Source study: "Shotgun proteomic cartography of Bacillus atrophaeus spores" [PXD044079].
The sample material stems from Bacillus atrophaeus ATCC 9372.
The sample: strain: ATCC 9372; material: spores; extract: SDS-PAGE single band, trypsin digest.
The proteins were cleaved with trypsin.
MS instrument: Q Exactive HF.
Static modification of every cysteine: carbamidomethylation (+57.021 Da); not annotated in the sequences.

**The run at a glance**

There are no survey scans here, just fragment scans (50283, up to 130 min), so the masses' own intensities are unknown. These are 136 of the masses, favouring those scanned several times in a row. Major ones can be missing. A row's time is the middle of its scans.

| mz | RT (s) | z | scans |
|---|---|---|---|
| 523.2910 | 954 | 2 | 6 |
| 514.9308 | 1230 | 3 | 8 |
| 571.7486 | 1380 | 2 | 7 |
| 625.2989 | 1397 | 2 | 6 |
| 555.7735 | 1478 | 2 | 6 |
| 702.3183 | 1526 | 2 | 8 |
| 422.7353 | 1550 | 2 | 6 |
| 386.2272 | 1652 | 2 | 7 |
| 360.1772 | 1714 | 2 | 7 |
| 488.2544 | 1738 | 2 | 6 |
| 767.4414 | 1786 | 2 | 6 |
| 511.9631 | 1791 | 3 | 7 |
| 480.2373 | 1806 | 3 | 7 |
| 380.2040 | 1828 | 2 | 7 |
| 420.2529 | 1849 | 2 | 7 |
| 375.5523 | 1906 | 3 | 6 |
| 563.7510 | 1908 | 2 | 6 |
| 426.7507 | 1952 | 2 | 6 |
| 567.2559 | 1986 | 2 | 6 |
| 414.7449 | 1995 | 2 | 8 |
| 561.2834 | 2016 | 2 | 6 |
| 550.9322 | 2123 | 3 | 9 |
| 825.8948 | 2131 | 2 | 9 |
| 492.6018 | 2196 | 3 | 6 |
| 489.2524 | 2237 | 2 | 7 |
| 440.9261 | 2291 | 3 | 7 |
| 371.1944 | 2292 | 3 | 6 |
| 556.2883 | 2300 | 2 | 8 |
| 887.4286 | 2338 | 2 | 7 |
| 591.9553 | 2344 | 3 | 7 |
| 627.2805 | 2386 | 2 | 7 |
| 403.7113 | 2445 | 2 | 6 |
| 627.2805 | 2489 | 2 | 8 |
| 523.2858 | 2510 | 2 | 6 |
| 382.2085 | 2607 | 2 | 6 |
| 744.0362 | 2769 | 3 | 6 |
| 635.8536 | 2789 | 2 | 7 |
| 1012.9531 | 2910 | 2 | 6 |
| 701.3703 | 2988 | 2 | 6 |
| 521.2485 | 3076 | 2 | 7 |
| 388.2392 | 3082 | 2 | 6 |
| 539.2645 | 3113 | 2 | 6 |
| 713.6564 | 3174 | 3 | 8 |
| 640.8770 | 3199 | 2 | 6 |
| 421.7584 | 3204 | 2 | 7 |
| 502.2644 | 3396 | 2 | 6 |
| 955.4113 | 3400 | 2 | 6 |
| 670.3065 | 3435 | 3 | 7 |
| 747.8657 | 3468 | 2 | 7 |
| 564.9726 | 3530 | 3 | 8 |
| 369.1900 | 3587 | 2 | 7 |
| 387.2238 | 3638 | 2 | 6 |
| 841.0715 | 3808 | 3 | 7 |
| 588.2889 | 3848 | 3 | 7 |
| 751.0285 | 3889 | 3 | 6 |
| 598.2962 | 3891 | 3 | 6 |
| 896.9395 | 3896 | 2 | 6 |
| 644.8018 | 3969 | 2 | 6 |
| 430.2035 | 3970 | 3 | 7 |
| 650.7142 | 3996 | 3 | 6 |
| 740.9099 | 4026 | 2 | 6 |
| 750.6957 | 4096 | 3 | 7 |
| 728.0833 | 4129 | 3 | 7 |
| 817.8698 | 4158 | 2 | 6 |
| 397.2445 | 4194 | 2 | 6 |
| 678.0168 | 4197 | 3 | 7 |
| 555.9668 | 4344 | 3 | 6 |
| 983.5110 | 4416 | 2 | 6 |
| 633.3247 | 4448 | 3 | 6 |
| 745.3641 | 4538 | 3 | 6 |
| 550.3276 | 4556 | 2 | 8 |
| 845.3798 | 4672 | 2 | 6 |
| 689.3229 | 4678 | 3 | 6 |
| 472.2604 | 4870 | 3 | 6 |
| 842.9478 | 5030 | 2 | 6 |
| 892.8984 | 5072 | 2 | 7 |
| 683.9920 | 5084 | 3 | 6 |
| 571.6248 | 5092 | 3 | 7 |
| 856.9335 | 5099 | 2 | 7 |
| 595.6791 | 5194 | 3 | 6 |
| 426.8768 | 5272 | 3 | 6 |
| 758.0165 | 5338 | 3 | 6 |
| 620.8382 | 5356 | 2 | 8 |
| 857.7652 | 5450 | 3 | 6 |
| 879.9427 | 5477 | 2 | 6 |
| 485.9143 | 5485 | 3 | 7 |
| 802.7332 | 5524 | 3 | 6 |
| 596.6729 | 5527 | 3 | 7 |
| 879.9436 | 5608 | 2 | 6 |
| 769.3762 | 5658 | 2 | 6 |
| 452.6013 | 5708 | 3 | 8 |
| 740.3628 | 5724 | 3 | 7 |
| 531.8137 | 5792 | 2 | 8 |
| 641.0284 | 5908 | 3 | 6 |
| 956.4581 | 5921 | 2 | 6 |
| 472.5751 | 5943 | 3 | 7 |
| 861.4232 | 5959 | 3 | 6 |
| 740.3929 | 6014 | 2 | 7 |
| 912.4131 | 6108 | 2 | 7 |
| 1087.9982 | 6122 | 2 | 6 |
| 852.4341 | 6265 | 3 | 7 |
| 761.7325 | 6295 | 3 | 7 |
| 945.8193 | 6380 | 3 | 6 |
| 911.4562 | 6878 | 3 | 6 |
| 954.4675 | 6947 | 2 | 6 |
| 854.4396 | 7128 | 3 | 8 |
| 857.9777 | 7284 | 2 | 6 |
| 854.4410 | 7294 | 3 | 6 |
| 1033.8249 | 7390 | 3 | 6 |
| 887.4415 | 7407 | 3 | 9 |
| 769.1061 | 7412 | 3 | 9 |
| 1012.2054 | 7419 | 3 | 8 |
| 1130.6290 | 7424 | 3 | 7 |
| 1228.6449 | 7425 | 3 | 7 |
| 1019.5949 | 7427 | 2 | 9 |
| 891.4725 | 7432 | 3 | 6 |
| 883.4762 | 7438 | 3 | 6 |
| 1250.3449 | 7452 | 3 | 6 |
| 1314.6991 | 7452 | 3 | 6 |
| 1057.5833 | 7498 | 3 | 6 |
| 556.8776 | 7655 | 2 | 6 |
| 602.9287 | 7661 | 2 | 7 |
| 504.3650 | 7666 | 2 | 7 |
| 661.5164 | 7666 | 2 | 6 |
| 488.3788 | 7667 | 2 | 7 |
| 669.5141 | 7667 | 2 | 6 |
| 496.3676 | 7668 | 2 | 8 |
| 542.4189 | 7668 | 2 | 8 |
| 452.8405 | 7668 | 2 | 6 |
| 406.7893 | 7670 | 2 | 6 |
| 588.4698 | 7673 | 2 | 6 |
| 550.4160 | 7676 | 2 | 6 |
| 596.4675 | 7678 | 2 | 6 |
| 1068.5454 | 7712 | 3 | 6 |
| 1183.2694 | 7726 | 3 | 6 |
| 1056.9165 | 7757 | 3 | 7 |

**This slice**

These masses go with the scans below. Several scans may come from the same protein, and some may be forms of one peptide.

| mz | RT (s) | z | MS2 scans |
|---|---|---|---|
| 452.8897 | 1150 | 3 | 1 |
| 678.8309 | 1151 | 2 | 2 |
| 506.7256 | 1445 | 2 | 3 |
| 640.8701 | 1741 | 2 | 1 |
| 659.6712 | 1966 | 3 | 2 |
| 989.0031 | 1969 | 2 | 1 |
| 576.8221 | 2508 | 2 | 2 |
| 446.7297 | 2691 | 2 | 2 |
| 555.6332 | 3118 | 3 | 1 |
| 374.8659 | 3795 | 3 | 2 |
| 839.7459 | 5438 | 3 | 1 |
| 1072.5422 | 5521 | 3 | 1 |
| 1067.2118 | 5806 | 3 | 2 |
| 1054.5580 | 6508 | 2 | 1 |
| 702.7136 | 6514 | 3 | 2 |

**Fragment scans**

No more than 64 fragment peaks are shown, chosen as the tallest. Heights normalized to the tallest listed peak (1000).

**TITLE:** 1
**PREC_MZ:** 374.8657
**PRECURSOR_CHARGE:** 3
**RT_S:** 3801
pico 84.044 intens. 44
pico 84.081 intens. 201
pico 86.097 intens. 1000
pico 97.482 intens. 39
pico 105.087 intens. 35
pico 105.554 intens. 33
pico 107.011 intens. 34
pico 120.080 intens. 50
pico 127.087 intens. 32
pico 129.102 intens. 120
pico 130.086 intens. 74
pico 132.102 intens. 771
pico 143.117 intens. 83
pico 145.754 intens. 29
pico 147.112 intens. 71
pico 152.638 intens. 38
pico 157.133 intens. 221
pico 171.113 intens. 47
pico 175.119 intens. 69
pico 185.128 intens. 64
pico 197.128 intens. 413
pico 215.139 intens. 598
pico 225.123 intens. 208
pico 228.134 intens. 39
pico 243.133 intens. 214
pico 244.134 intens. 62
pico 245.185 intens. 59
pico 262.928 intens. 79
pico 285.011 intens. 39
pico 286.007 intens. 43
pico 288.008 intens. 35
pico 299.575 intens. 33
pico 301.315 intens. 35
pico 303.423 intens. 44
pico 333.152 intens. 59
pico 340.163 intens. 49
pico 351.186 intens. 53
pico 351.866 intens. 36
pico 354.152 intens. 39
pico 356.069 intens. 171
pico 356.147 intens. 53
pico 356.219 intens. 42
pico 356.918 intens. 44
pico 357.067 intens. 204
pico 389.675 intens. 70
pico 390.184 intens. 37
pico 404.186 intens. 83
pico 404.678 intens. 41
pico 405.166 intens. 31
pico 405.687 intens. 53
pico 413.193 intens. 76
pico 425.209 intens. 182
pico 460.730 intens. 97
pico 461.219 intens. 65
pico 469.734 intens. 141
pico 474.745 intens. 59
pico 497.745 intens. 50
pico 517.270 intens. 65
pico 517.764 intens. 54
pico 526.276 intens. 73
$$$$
Likeliest peptide: no peptide assigned

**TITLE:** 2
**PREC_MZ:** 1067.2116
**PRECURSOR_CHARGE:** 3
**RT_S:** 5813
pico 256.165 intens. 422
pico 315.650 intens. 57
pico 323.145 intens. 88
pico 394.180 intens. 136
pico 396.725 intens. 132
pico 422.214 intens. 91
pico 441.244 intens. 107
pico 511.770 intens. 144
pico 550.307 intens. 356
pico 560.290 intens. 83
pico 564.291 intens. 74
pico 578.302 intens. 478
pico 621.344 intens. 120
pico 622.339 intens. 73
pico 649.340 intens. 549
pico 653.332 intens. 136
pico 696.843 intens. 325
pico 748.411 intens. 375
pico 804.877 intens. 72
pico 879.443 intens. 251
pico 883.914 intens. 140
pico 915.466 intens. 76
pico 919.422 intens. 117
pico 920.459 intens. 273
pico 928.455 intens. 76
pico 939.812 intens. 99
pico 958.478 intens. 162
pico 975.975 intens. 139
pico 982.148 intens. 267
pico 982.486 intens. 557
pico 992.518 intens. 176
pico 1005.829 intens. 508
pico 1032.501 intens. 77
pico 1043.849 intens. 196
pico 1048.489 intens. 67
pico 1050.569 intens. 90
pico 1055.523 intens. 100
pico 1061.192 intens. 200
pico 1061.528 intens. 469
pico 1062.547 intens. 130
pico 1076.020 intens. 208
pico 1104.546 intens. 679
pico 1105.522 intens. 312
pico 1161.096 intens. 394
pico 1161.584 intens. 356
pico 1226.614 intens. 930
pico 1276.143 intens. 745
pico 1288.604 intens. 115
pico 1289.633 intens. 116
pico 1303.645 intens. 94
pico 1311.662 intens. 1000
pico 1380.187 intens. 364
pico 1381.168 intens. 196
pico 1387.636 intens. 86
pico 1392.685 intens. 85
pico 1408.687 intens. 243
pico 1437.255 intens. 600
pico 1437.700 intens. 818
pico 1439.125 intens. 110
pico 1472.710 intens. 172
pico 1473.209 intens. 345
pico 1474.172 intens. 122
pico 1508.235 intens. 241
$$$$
Likeliest peptide: ALAAGGHAVMLGSLLAGTSESPGETEIYQGRR [99%]
Protein: Inosine-5'-monophosphate dehydrogenase (guaB, A0ABM5M3C1)
Ion assignments:
mz,ion
256.165,b3
323.145,AGGH internal
396.725,y6++
441.244,b6
511.770,y8++
550.307,a7
560.290,b7-H2O
578.302,b7
621.344,a8
649.340,b8
653.332,y11++
696.843,y12++
748.411,b9
804.877,y14++
879.443,b10
883.914,y16++
919.422,y17++
975.975,y18++
982.148,y29+++
982.486,y29+++ isotope
992.518,b11
1005.829,y30+++
1032.501,y19++
1061.192,precursor-H2O+++
1061.528,precursor-NH3+++
1076.020,y20++
1104.546,y21++
1161.096,y22++
1226.614,y23++
1276.143,y24++
1288.604,y11-NH3
1311.662,y25++
1380.187,y26++
1392.685,y12
1408.687,y27++
1472.710,y29++
1473.209,y29++ isotope
1508.235,y30++

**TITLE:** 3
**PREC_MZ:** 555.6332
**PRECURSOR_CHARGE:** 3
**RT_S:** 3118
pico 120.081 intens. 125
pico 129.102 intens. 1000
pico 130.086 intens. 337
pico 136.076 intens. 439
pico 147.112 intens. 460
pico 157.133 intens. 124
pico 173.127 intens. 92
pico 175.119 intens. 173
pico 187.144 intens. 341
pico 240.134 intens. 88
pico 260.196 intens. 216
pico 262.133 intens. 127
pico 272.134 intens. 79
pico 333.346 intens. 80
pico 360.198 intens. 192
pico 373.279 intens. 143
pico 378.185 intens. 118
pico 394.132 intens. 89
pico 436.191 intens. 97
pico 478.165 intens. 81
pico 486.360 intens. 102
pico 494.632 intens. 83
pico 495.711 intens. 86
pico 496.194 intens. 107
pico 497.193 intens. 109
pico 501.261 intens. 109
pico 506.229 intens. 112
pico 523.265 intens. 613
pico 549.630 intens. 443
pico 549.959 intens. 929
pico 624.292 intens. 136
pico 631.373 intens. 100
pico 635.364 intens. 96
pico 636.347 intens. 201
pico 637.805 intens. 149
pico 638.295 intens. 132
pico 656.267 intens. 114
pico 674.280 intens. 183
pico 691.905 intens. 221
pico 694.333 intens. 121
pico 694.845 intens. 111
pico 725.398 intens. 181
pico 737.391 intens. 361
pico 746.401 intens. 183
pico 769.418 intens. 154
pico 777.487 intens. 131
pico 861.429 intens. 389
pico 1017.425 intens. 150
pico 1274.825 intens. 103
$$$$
Likeliest peptide: QSGDKEKDYQLLLK [90%]
Protein: YtsP (BATR1942_12555, A0ABN3ZD10)
Ion assignments:
mz,ion
129.102,y1-H2O
130.086,y1-NH3
136.076,imm Y
147.112,y1
187.144,y3++
260.196,y2
373.279,y3
378.185,b7-H2O++
436.191,b8-NH3++
486.360,y4
549.630,precursor-H2O+++
549.959,precursor-NH3+++
637.805,b11-H2O++
638.295,b11-NH3++
725.398,y12++
777.487,y6

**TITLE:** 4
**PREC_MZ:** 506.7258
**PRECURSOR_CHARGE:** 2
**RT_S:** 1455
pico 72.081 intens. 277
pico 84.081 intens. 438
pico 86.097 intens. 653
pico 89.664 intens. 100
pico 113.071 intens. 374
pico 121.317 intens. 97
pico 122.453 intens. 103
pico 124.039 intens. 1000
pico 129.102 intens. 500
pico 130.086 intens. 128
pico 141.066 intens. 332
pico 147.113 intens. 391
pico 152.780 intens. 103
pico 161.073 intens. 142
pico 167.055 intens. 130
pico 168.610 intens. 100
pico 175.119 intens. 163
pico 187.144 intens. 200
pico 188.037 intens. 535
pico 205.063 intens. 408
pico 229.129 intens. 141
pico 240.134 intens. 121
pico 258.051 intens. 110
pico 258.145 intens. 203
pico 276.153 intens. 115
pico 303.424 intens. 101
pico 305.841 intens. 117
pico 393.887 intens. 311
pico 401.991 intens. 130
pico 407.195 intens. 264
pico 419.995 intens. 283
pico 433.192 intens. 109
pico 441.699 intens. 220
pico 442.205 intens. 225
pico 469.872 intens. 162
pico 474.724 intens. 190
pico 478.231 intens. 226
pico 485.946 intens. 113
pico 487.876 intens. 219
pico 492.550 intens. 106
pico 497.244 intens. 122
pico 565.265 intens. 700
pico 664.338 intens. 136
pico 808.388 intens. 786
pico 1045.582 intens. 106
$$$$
Likeliest peptide: GM[Oxidation]GSVSAMEK [99%]
Protein: Inosine-5'-monophosphate dehydrogenase (guaB, A0ABM5M3C1)
Ion assignments:
mz,ion
72.081,imm V
84.081,imm K-NH3
129.102,y1-H2O
130.086,y1-NH3
141.066,b2-CH4SO
147.113,y1
205.063,b2
258.145,y2-H2O
276.153,y2
407.195,y3
474.724,precursor-CH4SO++
478.231,y4
565.265,y5
664.338,y6
808.388,y8

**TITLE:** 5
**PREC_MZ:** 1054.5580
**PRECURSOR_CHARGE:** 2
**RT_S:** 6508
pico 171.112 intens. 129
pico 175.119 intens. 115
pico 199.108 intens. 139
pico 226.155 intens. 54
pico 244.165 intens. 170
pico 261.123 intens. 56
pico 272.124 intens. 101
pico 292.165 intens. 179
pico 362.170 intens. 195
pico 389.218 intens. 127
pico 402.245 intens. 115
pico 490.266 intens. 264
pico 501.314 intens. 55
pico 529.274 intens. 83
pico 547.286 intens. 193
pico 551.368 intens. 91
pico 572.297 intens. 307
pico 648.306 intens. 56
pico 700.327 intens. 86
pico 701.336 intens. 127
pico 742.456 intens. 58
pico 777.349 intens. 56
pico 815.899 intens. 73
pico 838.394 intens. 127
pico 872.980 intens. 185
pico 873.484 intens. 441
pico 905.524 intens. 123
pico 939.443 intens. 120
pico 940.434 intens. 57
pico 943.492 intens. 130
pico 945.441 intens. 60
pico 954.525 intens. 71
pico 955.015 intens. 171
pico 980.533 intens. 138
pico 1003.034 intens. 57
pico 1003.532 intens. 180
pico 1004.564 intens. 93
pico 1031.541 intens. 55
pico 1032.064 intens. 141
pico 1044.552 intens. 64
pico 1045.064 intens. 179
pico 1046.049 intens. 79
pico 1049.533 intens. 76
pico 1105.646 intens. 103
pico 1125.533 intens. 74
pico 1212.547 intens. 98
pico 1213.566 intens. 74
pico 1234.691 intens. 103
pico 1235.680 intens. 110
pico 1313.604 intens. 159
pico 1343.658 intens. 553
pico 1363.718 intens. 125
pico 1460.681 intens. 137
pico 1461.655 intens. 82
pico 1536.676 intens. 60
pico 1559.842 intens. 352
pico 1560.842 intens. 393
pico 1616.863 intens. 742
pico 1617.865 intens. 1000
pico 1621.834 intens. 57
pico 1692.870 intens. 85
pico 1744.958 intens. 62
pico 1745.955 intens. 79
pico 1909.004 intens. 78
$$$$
Likeliest peptide: TPYKGPVEETVYQLVGGIR at M+2 [90%]
Protein: Inosine-5'-monophosphate dehydrogenase (guaB, A0ABM5M3C1)
Ion assignments:
mz,ion
171.112,a2
175.119,y1
199.108,b2
362.170,b3
389.218,PYK internal
402.245,y4
490.266,b4
501.314,y5
529.274,b5-H2O
547.286,b5
742.456,y7
872.980,y16++
873.484,y16++ isotope
905.524,y8
1003.034,y18++
1003.532,y18++ isotope
1044.552,precursor-H2O++
1105.646,y10
1363.718,y12
1559.842,y14
1560.842,y14 isotope
1616.863,y15
1617.865,y15 isotope
1744.958,y16
1745.955,y16 isotope

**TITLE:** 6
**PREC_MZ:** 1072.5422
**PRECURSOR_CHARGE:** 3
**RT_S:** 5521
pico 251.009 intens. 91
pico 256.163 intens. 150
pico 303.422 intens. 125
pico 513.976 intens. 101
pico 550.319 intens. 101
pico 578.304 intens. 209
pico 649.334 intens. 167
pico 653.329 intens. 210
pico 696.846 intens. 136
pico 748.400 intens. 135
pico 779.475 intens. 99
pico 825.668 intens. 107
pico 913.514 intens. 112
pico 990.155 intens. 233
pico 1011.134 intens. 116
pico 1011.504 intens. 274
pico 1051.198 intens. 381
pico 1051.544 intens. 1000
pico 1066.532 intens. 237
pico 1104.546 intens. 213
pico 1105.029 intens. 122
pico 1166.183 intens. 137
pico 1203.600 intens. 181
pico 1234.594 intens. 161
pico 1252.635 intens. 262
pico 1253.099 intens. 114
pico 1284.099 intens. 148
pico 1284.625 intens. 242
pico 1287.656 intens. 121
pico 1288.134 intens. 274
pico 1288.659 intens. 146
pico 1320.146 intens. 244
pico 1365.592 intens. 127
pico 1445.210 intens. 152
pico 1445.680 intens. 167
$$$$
Against scan 2, this peptide measures about 15.99 Da heavier. The peaks in common include that scan's b3, b7, b8, b9, y11++, y12++ and y21++. Shifted by that mass, divided by the ion's charge: that scan's y23++ to 1234.594.
Likeliest peptide: ALAAGGHAVM[Oxidation]LGSLLAGTSESPGETEIYQGRR [90%]
Protein: Inosine-5'-monophosphate dehydrogenase (guaB, A0ABM5M3C1)
Ion assignments:
mz,ion
256.163,b3
578.304,b7
649.334,b8
653.329,y11++
696.846,y12++
748.400,b9
1066.532,precursor-H2O+++
1104.546,y21++
1234.594,y23++
1287.656,y11-H2O
1288.659,y11-H2O isotope
1445.210,y28++

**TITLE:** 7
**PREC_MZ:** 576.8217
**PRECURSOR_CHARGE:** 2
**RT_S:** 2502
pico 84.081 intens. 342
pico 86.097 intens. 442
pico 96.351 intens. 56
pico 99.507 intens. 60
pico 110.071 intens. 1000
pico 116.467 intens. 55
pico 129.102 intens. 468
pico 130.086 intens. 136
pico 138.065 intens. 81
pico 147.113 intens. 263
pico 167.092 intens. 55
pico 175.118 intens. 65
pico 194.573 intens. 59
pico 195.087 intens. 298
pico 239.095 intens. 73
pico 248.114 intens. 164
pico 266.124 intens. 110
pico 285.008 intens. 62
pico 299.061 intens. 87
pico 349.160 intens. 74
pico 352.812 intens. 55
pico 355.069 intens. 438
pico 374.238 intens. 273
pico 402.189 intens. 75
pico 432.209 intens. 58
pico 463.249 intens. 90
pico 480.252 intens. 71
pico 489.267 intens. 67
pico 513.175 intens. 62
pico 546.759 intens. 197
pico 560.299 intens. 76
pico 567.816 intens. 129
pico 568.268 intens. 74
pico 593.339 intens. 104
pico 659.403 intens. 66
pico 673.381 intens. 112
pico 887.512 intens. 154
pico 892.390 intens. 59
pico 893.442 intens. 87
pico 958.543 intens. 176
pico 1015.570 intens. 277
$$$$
Likeliest peptide: HGATIIADGGIK [99%]
Protein: Inosine-5'-monophosphate dehydrogenase (guaB, A0ABM5M3C1)
Ion assignments:
mz,ion
84.081,imm K-NH3
86.097,imm L/I
110.071,imm H
129.102,y1-H2O
130.086,y1-NH3
147.113,y1
167.092,a2
195.087,b2
248.114,b3-H2O
266.124,b3
349.160,b4-H2O
374.238,y4
480.252,b5
489.267,y5
560.299,y6
567.816,precursor-H2O++
593.339,b6
673.381,y7
887.512,y9
893.442,b10
958.543,y10
1015.570,y11

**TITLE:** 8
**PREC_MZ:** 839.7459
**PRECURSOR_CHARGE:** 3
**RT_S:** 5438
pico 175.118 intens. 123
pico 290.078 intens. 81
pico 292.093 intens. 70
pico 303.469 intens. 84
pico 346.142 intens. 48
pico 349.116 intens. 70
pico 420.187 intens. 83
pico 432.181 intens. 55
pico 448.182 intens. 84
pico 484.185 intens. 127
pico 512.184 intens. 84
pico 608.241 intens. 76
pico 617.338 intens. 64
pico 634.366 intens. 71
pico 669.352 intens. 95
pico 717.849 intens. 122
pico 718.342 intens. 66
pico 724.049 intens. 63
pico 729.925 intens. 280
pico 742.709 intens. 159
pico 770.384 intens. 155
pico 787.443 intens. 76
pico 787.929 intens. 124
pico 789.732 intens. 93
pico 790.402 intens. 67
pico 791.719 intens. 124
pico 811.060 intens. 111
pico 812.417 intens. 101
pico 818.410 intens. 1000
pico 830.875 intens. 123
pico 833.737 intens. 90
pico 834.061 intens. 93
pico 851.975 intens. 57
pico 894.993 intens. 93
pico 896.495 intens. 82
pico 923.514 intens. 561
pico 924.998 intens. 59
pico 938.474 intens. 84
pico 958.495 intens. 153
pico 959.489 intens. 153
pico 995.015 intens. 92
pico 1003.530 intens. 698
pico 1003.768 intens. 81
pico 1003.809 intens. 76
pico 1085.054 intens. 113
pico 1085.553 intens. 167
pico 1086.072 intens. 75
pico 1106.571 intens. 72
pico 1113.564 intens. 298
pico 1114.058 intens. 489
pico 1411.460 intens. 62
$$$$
Likeliest peptide: SGM[Oxidation]GYCGSKDLLALREEAQFIR [90%]
Protein: Inosine-5'-monophosphate dehydrogenase (guaB, A0ABM5M3C1)
Ion assignments:
mz,ion
175.118,y1
292.093,b3
349.116,b4
448.182,b5-CH4SO
484.185,a5
512.184,b5
617.338,y5-NH3
634.366,y5
729.925,y12++
742.709,y19+++
787.443,y13++
818.410,precursor-CH4SO+++
833.737,precursor-H2O+++
834.061,precursor-NH3+++
894.993,y15++
923.514,y16++
995.015,y17-NH3++
1003.530,y17++
1085.054,y18++
1085.553,y18++ isotope
1113.564,y19++
1114.058,y19++ isotope

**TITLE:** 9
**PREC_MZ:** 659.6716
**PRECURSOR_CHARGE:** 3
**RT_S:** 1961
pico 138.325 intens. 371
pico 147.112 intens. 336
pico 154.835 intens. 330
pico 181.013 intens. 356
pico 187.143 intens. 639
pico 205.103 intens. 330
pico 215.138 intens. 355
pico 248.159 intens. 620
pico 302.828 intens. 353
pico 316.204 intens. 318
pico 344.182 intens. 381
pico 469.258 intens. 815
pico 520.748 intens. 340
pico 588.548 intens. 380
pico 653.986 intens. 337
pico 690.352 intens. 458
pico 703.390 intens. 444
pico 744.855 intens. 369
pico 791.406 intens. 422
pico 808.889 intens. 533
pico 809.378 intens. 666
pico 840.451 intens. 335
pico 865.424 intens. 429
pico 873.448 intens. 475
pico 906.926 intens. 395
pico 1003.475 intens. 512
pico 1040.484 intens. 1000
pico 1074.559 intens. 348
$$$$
Likeliest peptide: MTGAGLRESHPHDVQITK [99%]
Protein: Inosine-5'-monophosphate dehydrogenase (guaB, A0ABM5M3C1)
Ion assignments:
mz,ion
147.112,y1
187.143,IT-CO internal
205.103,a2
215.138,IT internal
248.159,y2
344.182,b7++
469.258,y8++
520.748,b10++
653.986,precursor-NH3+++
690.352,PHDVQI internal
703.390,y6
744.855,b14++
808.889,b15++
840.451,y7
865.424,b16++
1040.484,b10
1074.559,y9

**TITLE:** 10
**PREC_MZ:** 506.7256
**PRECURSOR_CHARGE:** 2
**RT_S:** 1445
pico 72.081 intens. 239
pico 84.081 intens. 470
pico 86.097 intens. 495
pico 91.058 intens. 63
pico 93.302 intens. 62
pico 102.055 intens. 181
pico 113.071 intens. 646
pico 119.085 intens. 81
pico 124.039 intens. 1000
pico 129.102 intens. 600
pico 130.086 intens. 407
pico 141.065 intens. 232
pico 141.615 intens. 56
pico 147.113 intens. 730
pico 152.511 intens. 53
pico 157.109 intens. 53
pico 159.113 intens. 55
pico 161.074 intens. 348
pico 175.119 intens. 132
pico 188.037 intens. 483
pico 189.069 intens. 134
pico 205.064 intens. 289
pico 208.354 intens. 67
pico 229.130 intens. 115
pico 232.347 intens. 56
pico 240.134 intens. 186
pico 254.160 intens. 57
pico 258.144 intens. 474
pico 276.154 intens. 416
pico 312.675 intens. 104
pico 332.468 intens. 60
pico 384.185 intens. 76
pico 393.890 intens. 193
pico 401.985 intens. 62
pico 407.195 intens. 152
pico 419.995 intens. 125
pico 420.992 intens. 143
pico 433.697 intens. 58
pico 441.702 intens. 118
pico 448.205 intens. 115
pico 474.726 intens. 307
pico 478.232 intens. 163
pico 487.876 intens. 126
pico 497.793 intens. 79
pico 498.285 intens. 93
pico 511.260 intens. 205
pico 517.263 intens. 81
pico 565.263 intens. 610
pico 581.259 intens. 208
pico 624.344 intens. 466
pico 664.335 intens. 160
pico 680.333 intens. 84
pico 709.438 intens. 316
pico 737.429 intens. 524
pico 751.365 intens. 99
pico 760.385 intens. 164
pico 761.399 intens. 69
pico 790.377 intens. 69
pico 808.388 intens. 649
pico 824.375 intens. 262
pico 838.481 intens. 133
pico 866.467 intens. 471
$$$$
The same precursor as scan 4 and at about the same time. The peaks in common include that scan's b2, y1, y2, y3, y4, y5, y6 and y8.
Likeliest peptide: GM[Oxidation]GSVSAMEK [99%]
Protein: Inosine-5'-monophosphate dehydrogenase (guaB, A0ABM5M3C1)
Ion assignments:
mz,ion
72.081,imm V
84.081,imm K-NH3
102.055,imm E
129.102,y1-H2O
130.086,y1-NH3
141.065,b2-CH4SO
147.113,y1
205.064,b2
258.144,y2-H2O
276.154,y2
384.185,b5-CH4SO
407.195,y3
474.726,precursor-CH4SO++
478.232,y4
565.263,y5
664.335,y6
751.365,y7
790.377,y8-H2O
808.388,y8
Looks chimeric with: RPQELIEK, 2+, precursor 506.79. Ions: b2 254.160, b4 511.260, b5 624.344, b6 737.429, b7 866.467

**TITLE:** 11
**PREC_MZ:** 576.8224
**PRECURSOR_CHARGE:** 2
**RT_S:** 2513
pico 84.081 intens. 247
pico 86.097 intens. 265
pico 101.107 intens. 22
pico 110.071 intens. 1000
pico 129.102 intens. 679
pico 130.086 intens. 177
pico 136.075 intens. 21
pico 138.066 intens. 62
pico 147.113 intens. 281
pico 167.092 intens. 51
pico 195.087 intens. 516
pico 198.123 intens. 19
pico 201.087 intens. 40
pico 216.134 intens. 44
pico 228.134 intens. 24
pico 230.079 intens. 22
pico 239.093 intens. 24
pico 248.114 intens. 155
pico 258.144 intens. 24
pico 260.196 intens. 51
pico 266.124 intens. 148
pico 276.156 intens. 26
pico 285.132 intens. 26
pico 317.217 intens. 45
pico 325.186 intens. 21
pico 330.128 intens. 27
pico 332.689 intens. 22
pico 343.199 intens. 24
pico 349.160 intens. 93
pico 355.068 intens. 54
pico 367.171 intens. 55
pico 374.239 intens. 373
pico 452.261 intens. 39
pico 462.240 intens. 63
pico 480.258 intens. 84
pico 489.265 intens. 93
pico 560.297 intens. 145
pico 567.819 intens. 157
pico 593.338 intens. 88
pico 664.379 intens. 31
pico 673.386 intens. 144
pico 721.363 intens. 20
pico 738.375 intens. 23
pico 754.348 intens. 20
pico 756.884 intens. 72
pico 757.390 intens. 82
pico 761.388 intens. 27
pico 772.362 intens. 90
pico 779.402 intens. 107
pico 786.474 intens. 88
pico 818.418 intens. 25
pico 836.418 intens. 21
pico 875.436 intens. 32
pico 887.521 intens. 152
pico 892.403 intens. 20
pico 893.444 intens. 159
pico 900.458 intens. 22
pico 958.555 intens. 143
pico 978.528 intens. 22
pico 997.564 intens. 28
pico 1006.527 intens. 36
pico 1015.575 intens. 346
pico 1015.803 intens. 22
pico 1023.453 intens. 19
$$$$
Same precursor as scan 7 and at about the same time. Recurring here: that scan's y1, y4, y5, y6, y7, y9, y10 and y11.
Likeliest peptide: HGATIIADGGIK [99%]
Protein: Inosine-5'-monophosphate dehydrogenase (guaB, A0ABM5M3C1)
Ion assignments:
mz,ion
84.081,imm K-NH3
86.097,imm L/I
101.107,imm K
110.071,imm H
129.102,y1-H2O
130.086,y1-NH3
147.113,y1
167.092,a2
195.087,b2
228.134,GGI internal
230.079,DGG internal
248.114,b3-H2O
260.196,y2
266.124,b3
317.217,y3
332.689,b7++
343.199,GATI internal
349.160,b4-H2O
367.171,b4
374.239,y4
452.261,a5
462.240,b5-H2O
480.258,b5
489.265,y5
560.297,y6
567.819,precursor-H2O++
593.338,b6
664.379,b7
673.386,y7
761.388,b8-H2O
779.402,b8
786.474,y8
818.418,b9-H2O
836.418,b9
875.436,b10-H2O
887.521,y9
893.444,b10
958.555,y10
978.528,a11
997.564,y11-H2O
1006.527,b11
1015.575,y11

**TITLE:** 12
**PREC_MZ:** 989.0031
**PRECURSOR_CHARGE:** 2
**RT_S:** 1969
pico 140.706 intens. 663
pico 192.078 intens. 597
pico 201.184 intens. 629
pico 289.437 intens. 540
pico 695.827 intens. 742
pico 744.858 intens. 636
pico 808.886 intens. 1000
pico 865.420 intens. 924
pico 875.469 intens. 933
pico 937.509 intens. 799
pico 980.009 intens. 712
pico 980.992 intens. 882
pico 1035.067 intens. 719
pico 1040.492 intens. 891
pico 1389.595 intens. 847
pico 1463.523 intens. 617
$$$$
Same neutral mass as scan 9, at another charge and at about the same time. Recurring here: that scan's b10, b14++, b15++ and b16++.
Likeliest peptide: MTGAGLRESHPHDVQITK [60%]
Protein: Inosine-5'-monophosphate dehydrogenase (guaB, A0ABM5M3C1), if the peptide is right
Ion assignments:
mz,ion
744.858,b14++
808.886,b15++
865.420,b16++
937.509,y8
980.009,precursor-H2O++
1040.492,b10

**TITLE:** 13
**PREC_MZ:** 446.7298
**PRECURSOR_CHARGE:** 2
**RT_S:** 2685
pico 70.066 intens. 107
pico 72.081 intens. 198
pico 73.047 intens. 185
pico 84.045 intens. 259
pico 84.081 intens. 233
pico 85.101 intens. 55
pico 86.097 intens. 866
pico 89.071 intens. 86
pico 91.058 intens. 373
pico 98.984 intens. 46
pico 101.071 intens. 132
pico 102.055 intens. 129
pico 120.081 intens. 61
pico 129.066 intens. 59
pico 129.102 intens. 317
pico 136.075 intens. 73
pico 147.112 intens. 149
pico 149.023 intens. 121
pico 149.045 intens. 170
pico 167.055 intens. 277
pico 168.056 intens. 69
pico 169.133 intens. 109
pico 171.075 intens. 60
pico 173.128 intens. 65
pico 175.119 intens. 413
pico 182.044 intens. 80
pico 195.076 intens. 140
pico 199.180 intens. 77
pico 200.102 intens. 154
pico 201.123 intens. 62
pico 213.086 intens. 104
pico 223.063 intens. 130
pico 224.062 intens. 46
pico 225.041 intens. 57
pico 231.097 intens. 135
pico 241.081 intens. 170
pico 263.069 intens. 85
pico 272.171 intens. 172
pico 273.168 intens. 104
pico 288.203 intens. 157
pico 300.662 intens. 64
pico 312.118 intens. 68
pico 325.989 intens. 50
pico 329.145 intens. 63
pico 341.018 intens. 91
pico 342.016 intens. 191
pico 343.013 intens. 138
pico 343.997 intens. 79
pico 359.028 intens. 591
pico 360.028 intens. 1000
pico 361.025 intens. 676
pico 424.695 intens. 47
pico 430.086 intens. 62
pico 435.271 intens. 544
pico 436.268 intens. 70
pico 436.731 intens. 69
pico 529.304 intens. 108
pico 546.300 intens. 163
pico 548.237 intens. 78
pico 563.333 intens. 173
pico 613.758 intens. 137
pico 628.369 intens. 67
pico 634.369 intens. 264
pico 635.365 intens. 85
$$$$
Likeliest peptide: EEAQFIR [99%]
Protein: Inosine-5'-monophosphate dehydrogenase (guaB, A0ABM5M3C1)
Ion assignments:
mz,ion
84.045,imm E-H2O
86.097,imm L/I
101.071,imm Q
102.055,a1
120.081,imm F
175.119,y1
231.097,a2
241.081,b2-H2O
288.203,y2
312.118,b3-H2O
329.145,EAQ internal
435.271,y3
546.300,y4-NH3
563.333,y4
634.369,y5

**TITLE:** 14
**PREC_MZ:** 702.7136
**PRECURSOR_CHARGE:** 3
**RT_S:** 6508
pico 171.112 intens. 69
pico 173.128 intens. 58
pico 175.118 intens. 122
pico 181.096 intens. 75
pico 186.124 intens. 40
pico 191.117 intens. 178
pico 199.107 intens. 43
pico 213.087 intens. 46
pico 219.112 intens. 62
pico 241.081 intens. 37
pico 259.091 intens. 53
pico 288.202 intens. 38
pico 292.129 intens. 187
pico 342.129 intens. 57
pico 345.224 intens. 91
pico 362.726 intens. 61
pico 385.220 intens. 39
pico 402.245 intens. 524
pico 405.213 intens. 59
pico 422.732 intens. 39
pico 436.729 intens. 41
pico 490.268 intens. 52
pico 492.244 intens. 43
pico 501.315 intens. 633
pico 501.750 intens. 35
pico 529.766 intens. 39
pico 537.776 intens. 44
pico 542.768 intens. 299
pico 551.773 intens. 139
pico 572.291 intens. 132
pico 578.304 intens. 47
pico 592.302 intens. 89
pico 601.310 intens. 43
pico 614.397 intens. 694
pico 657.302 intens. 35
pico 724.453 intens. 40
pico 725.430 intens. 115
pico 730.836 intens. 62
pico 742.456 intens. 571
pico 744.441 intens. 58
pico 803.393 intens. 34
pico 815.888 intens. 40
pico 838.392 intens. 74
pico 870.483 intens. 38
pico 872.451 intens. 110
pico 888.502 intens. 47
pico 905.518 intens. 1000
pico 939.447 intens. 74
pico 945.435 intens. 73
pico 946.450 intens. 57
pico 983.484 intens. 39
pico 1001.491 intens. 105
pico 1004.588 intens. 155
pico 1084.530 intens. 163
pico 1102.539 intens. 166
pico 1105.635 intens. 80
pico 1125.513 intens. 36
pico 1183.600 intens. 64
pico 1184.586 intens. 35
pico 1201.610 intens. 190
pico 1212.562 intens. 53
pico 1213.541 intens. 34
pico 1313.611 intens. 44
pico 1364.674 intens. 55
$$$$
Likeliest peptide: TPYKGPVEETVYQLVGGIR [99%]
Protein: Inosine-5'-monophosphate dehydrogenase (guaB, A0ABM5M3C1)
Ion assignments:
mz,ion
171.112,a2
175.118,y1
181.096,b2-H2O
186.124,KG internal
199.107,b2
241.081,EE-H2O internal
259.091,EE internal
288.202,y2
292.129,YQ internal
345.224,y3
385.220,y4-NH3
402.245,y4
405.213,YQL internal
436.729,b8++
490.268,b4
492.244,b9-H2O++
501.315,y5
542.768,b10-H2O++
551.773,b10++
592.302,b11-H2O++
601.310,b11++
614.397,y6
725.430,y7-NH3
742.456,y7
872.451,b8
905.518,y8
983.484,b9-H2O
1001.491,b9
1004.588,y9
1084.530,b10-H2O
1102.539,b10
1105.635,y10
1183.600,b11-H2O
1184.586,b11-NH3
1201.610,b11
1364.674,b12
Looks chimeric with: AFSGDGLFTSWTHEPNWR, 3+, precursor 703.32. Ions: b2 219.112, y4 572.291, y6 838.392, y7 939.447, y8 1125.513

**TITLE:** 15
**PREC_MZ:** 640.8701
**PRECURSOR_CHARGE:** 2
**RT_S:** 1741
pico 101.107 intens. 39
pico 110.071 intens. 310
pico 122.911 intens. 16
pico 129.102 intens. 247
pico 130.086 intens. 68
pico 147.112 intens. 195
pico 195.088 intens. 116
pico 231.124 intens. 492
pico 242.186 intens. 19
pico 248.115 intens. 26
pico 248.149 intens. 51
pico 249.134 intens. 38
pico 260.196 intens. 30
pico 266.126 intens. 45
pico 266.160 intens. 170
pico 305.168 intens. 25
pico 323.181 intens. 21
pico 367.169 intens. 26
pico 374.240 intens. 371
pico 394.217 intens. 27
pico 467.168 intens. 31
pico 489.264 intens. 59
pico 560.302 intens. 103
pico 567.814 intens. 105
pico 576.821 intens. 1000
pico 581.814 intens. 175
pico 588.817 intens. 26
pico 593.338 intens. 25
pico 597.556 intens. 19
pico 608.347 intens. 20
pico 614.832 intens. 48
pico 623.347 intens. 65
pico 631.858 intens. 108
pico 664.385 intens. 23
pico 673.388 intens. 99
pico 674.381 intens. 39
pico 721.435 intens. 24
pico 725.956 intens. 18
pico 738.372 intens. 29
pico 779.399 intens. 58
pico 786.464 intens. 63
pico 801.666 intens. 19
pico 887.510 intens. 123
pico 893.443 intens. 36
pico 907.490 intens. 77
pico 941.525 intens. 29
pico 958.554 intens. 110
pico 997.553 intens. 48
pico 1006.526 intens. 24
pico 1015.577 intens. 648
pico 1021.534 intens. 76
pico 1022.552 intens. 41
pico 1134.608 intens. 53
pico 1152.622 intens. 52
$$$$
Against scan 11, this peptide measures about 128.10 Da heavier. The peaks in common include scan 11's y4, y5, y6, y7, y8, y9, y10 and y11. Shifted by that mass: scan 11's b2 to 323.181 (b3 here), b3 to 394.217 (b4 here), b5 to 608.347 (b6 here), b6 to 721.435 (b7 here), b8 to 907.490 (b9 here).
Likeliest peptide: KHGATIIADGGIK [99%]
Protein: Inosine-5'-monophosphate dehydrogenase (guaB, A0ABM5M3C1)
Ion assignments:
mz,ion
101.107,a1
110.071,imm H
129.102,y1-H2O
130.086,y1-NH3
147.112,y1
195.088,HG internal
242.186,y2-H2O
248.149,b2-H2O
249.134,b2-NH3
260.196,y2
266.126,HGA internal
266.160,b2
305.168,b3-H2O
323.181,b3
367.169,HGAT internal
374.240,y4
394.217,b4
489.264,y5
560.302,y6
567.814,b12++
576.821,y12++
608.347,b6
631.858,precursor-H2O++
673.388,y7
721.435,b7
786.464,y8
887.510,y9
907.490,b9
941.525,y10-NH3
958.554,y10
997.553,y11-H2O
1015.577,y11
1021.534,b11
1134.608,b12
1152.622,y12

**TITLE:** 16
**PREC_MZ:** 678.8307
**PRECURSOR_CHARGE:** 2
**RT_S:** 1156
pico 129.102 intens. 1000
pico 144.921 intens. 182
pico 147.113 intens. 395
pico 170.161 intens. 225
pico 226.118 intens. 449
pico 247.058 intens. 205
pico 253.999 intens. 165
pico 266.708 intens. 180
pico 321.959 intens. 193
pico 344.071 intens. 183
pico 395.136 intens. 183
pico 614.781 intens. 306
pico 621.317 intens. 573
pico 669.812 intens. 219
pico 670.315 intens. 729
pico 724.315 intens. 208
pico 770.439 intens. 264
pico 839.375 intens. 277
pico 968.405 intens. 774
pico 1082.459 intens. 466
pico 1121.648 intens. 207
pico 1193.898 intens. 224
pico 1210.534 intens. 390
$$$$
Likeliest peptide: DRYFQEENKK [99%]
Protein: Inosine-5'-monophosphate dehydrogenase (guaB, A0ABM5M3C1)
Ion assignments:
mz,ion
129.102,y1-H2O
147.113,y1
621.317,y9++
670.315,precursor-NH3++
839.375,b6
968.405,b7
1082.459,b8
1210.534,b9

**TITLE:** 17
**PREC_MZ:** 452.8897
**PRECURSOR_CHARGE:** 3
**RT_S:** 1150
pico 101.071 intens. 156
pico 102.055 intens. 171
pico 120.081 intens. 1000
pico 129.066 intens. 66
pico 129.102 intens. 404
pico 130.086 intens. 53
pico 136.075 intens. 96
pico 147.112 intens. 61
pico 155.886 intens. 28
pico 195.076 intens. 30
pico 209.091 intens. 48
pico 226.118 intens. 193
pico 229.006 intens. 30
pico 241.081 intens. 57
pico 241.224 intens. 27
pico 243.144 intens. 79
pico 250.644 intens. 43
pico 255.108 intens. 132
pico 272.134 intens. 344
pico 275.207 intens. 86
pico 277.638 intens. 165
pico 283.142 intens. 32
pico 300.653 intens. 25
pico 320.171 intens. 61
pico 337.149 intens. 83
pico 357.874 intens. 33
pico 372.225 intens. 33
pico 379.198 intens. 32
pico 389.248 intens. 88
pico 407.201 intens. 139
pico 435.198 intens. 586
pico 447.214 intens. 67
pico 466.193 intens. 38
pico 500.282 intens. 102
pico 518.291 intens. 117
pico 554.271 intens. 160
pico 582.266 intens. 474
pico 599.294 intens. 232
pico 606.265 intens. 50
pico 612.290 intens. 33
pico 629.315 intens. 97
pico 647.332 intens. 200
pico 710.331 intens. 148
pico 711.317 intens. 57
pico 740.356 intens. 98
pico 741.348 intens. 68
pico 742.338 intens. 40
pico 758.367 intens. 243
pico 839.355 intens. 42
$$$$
Likeliest peptide: DRYFQEENKK [99%]
Protein: Inosine-5'-monophosphate dehydrogenase (guaB, A0ABM5M3C1)
Ion assignments:
mz,ion
101.071,imm Q
102.055,imm E
120.081,imm F
129.102,y1-H2O
130.086,y1-NH3
136.075,imm Y
147.112,y1
243.144,NK internal
250.644,y4-H2O++
255.108,b2-NH3
272.134,b2
275.207,y2
320.171,RY internal
372.225,y3-NH3
379.198,y6-H2O++
389.248,y3
407.201,a3
435.198,b3
447.214,precursor-NH3+++
500.282,y4-H2O
518.291,y4
554.271,a4
582.266,b4
629.315,y5-H2O
647.332,y5
710.331,b5
758.367,y6-NH3
839.355,b6

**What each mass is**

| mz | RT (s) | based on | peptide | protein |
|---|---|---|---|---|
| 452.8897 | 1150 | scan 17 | DRYFQEENKK | guaB |
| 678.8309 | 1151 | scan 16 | DRYFQEENKK | guaB |
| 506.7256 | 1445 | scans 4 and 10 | GM[Oxidation]GSVSAMEK | guaB |
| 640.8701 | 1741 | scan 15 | KHGATIIADGGIK | guaB |
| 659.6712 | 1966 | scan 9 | MTGAGLRESHPHDVQITK | guaB |
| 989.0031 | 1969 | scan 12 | MTGAGLRESHPHDVQITK (uncertain) | guaB, if the peptide is right |
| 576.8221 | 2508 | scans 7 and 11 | HGATIIADGGIK | guaB |
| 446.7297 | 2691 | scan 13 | EEAQFIR | guaB |
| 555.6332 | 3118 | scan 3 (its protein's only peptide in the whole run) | QSGDKEKDYQLLLK | YtsP (A0ABN3ZD10) (rests on one peptide) |
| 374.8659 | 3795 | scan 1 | not assigned | - |
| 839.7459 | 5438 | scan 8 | SGM[Oxidation]GYCGSKDLLALREEAQFIR | guaB |
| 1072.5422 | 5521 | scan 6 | ALAAGGHAVM[Oxidation]LGSLLAGTSESPGETEIYQGRR | guaB |
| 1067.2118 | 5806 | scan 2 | ALAAGGHAVMLGSLLAGTSESPGETEIYQGRR | guaB |
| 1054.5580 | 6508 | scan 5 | TPYKGPVEETVYQLVGGIR at M+2 | guaB |
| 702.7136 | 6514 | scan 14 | TPYKGPVEETVYQLVGGIR | guaB |

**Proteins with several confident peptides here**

- Scans 2, 4, 5, 6, 7, 8, 9, 10, 11, 13, 14, 15, 16 and 17: 9 peptides of Inosine-5'-monophosphate dehydrogenase (guaB, A0ABM5M3C1). These scans cover residues 333-345, 353-384, 390-399, 403-412 and 422-480 of its 488 residues. Scan 12 may belong here too.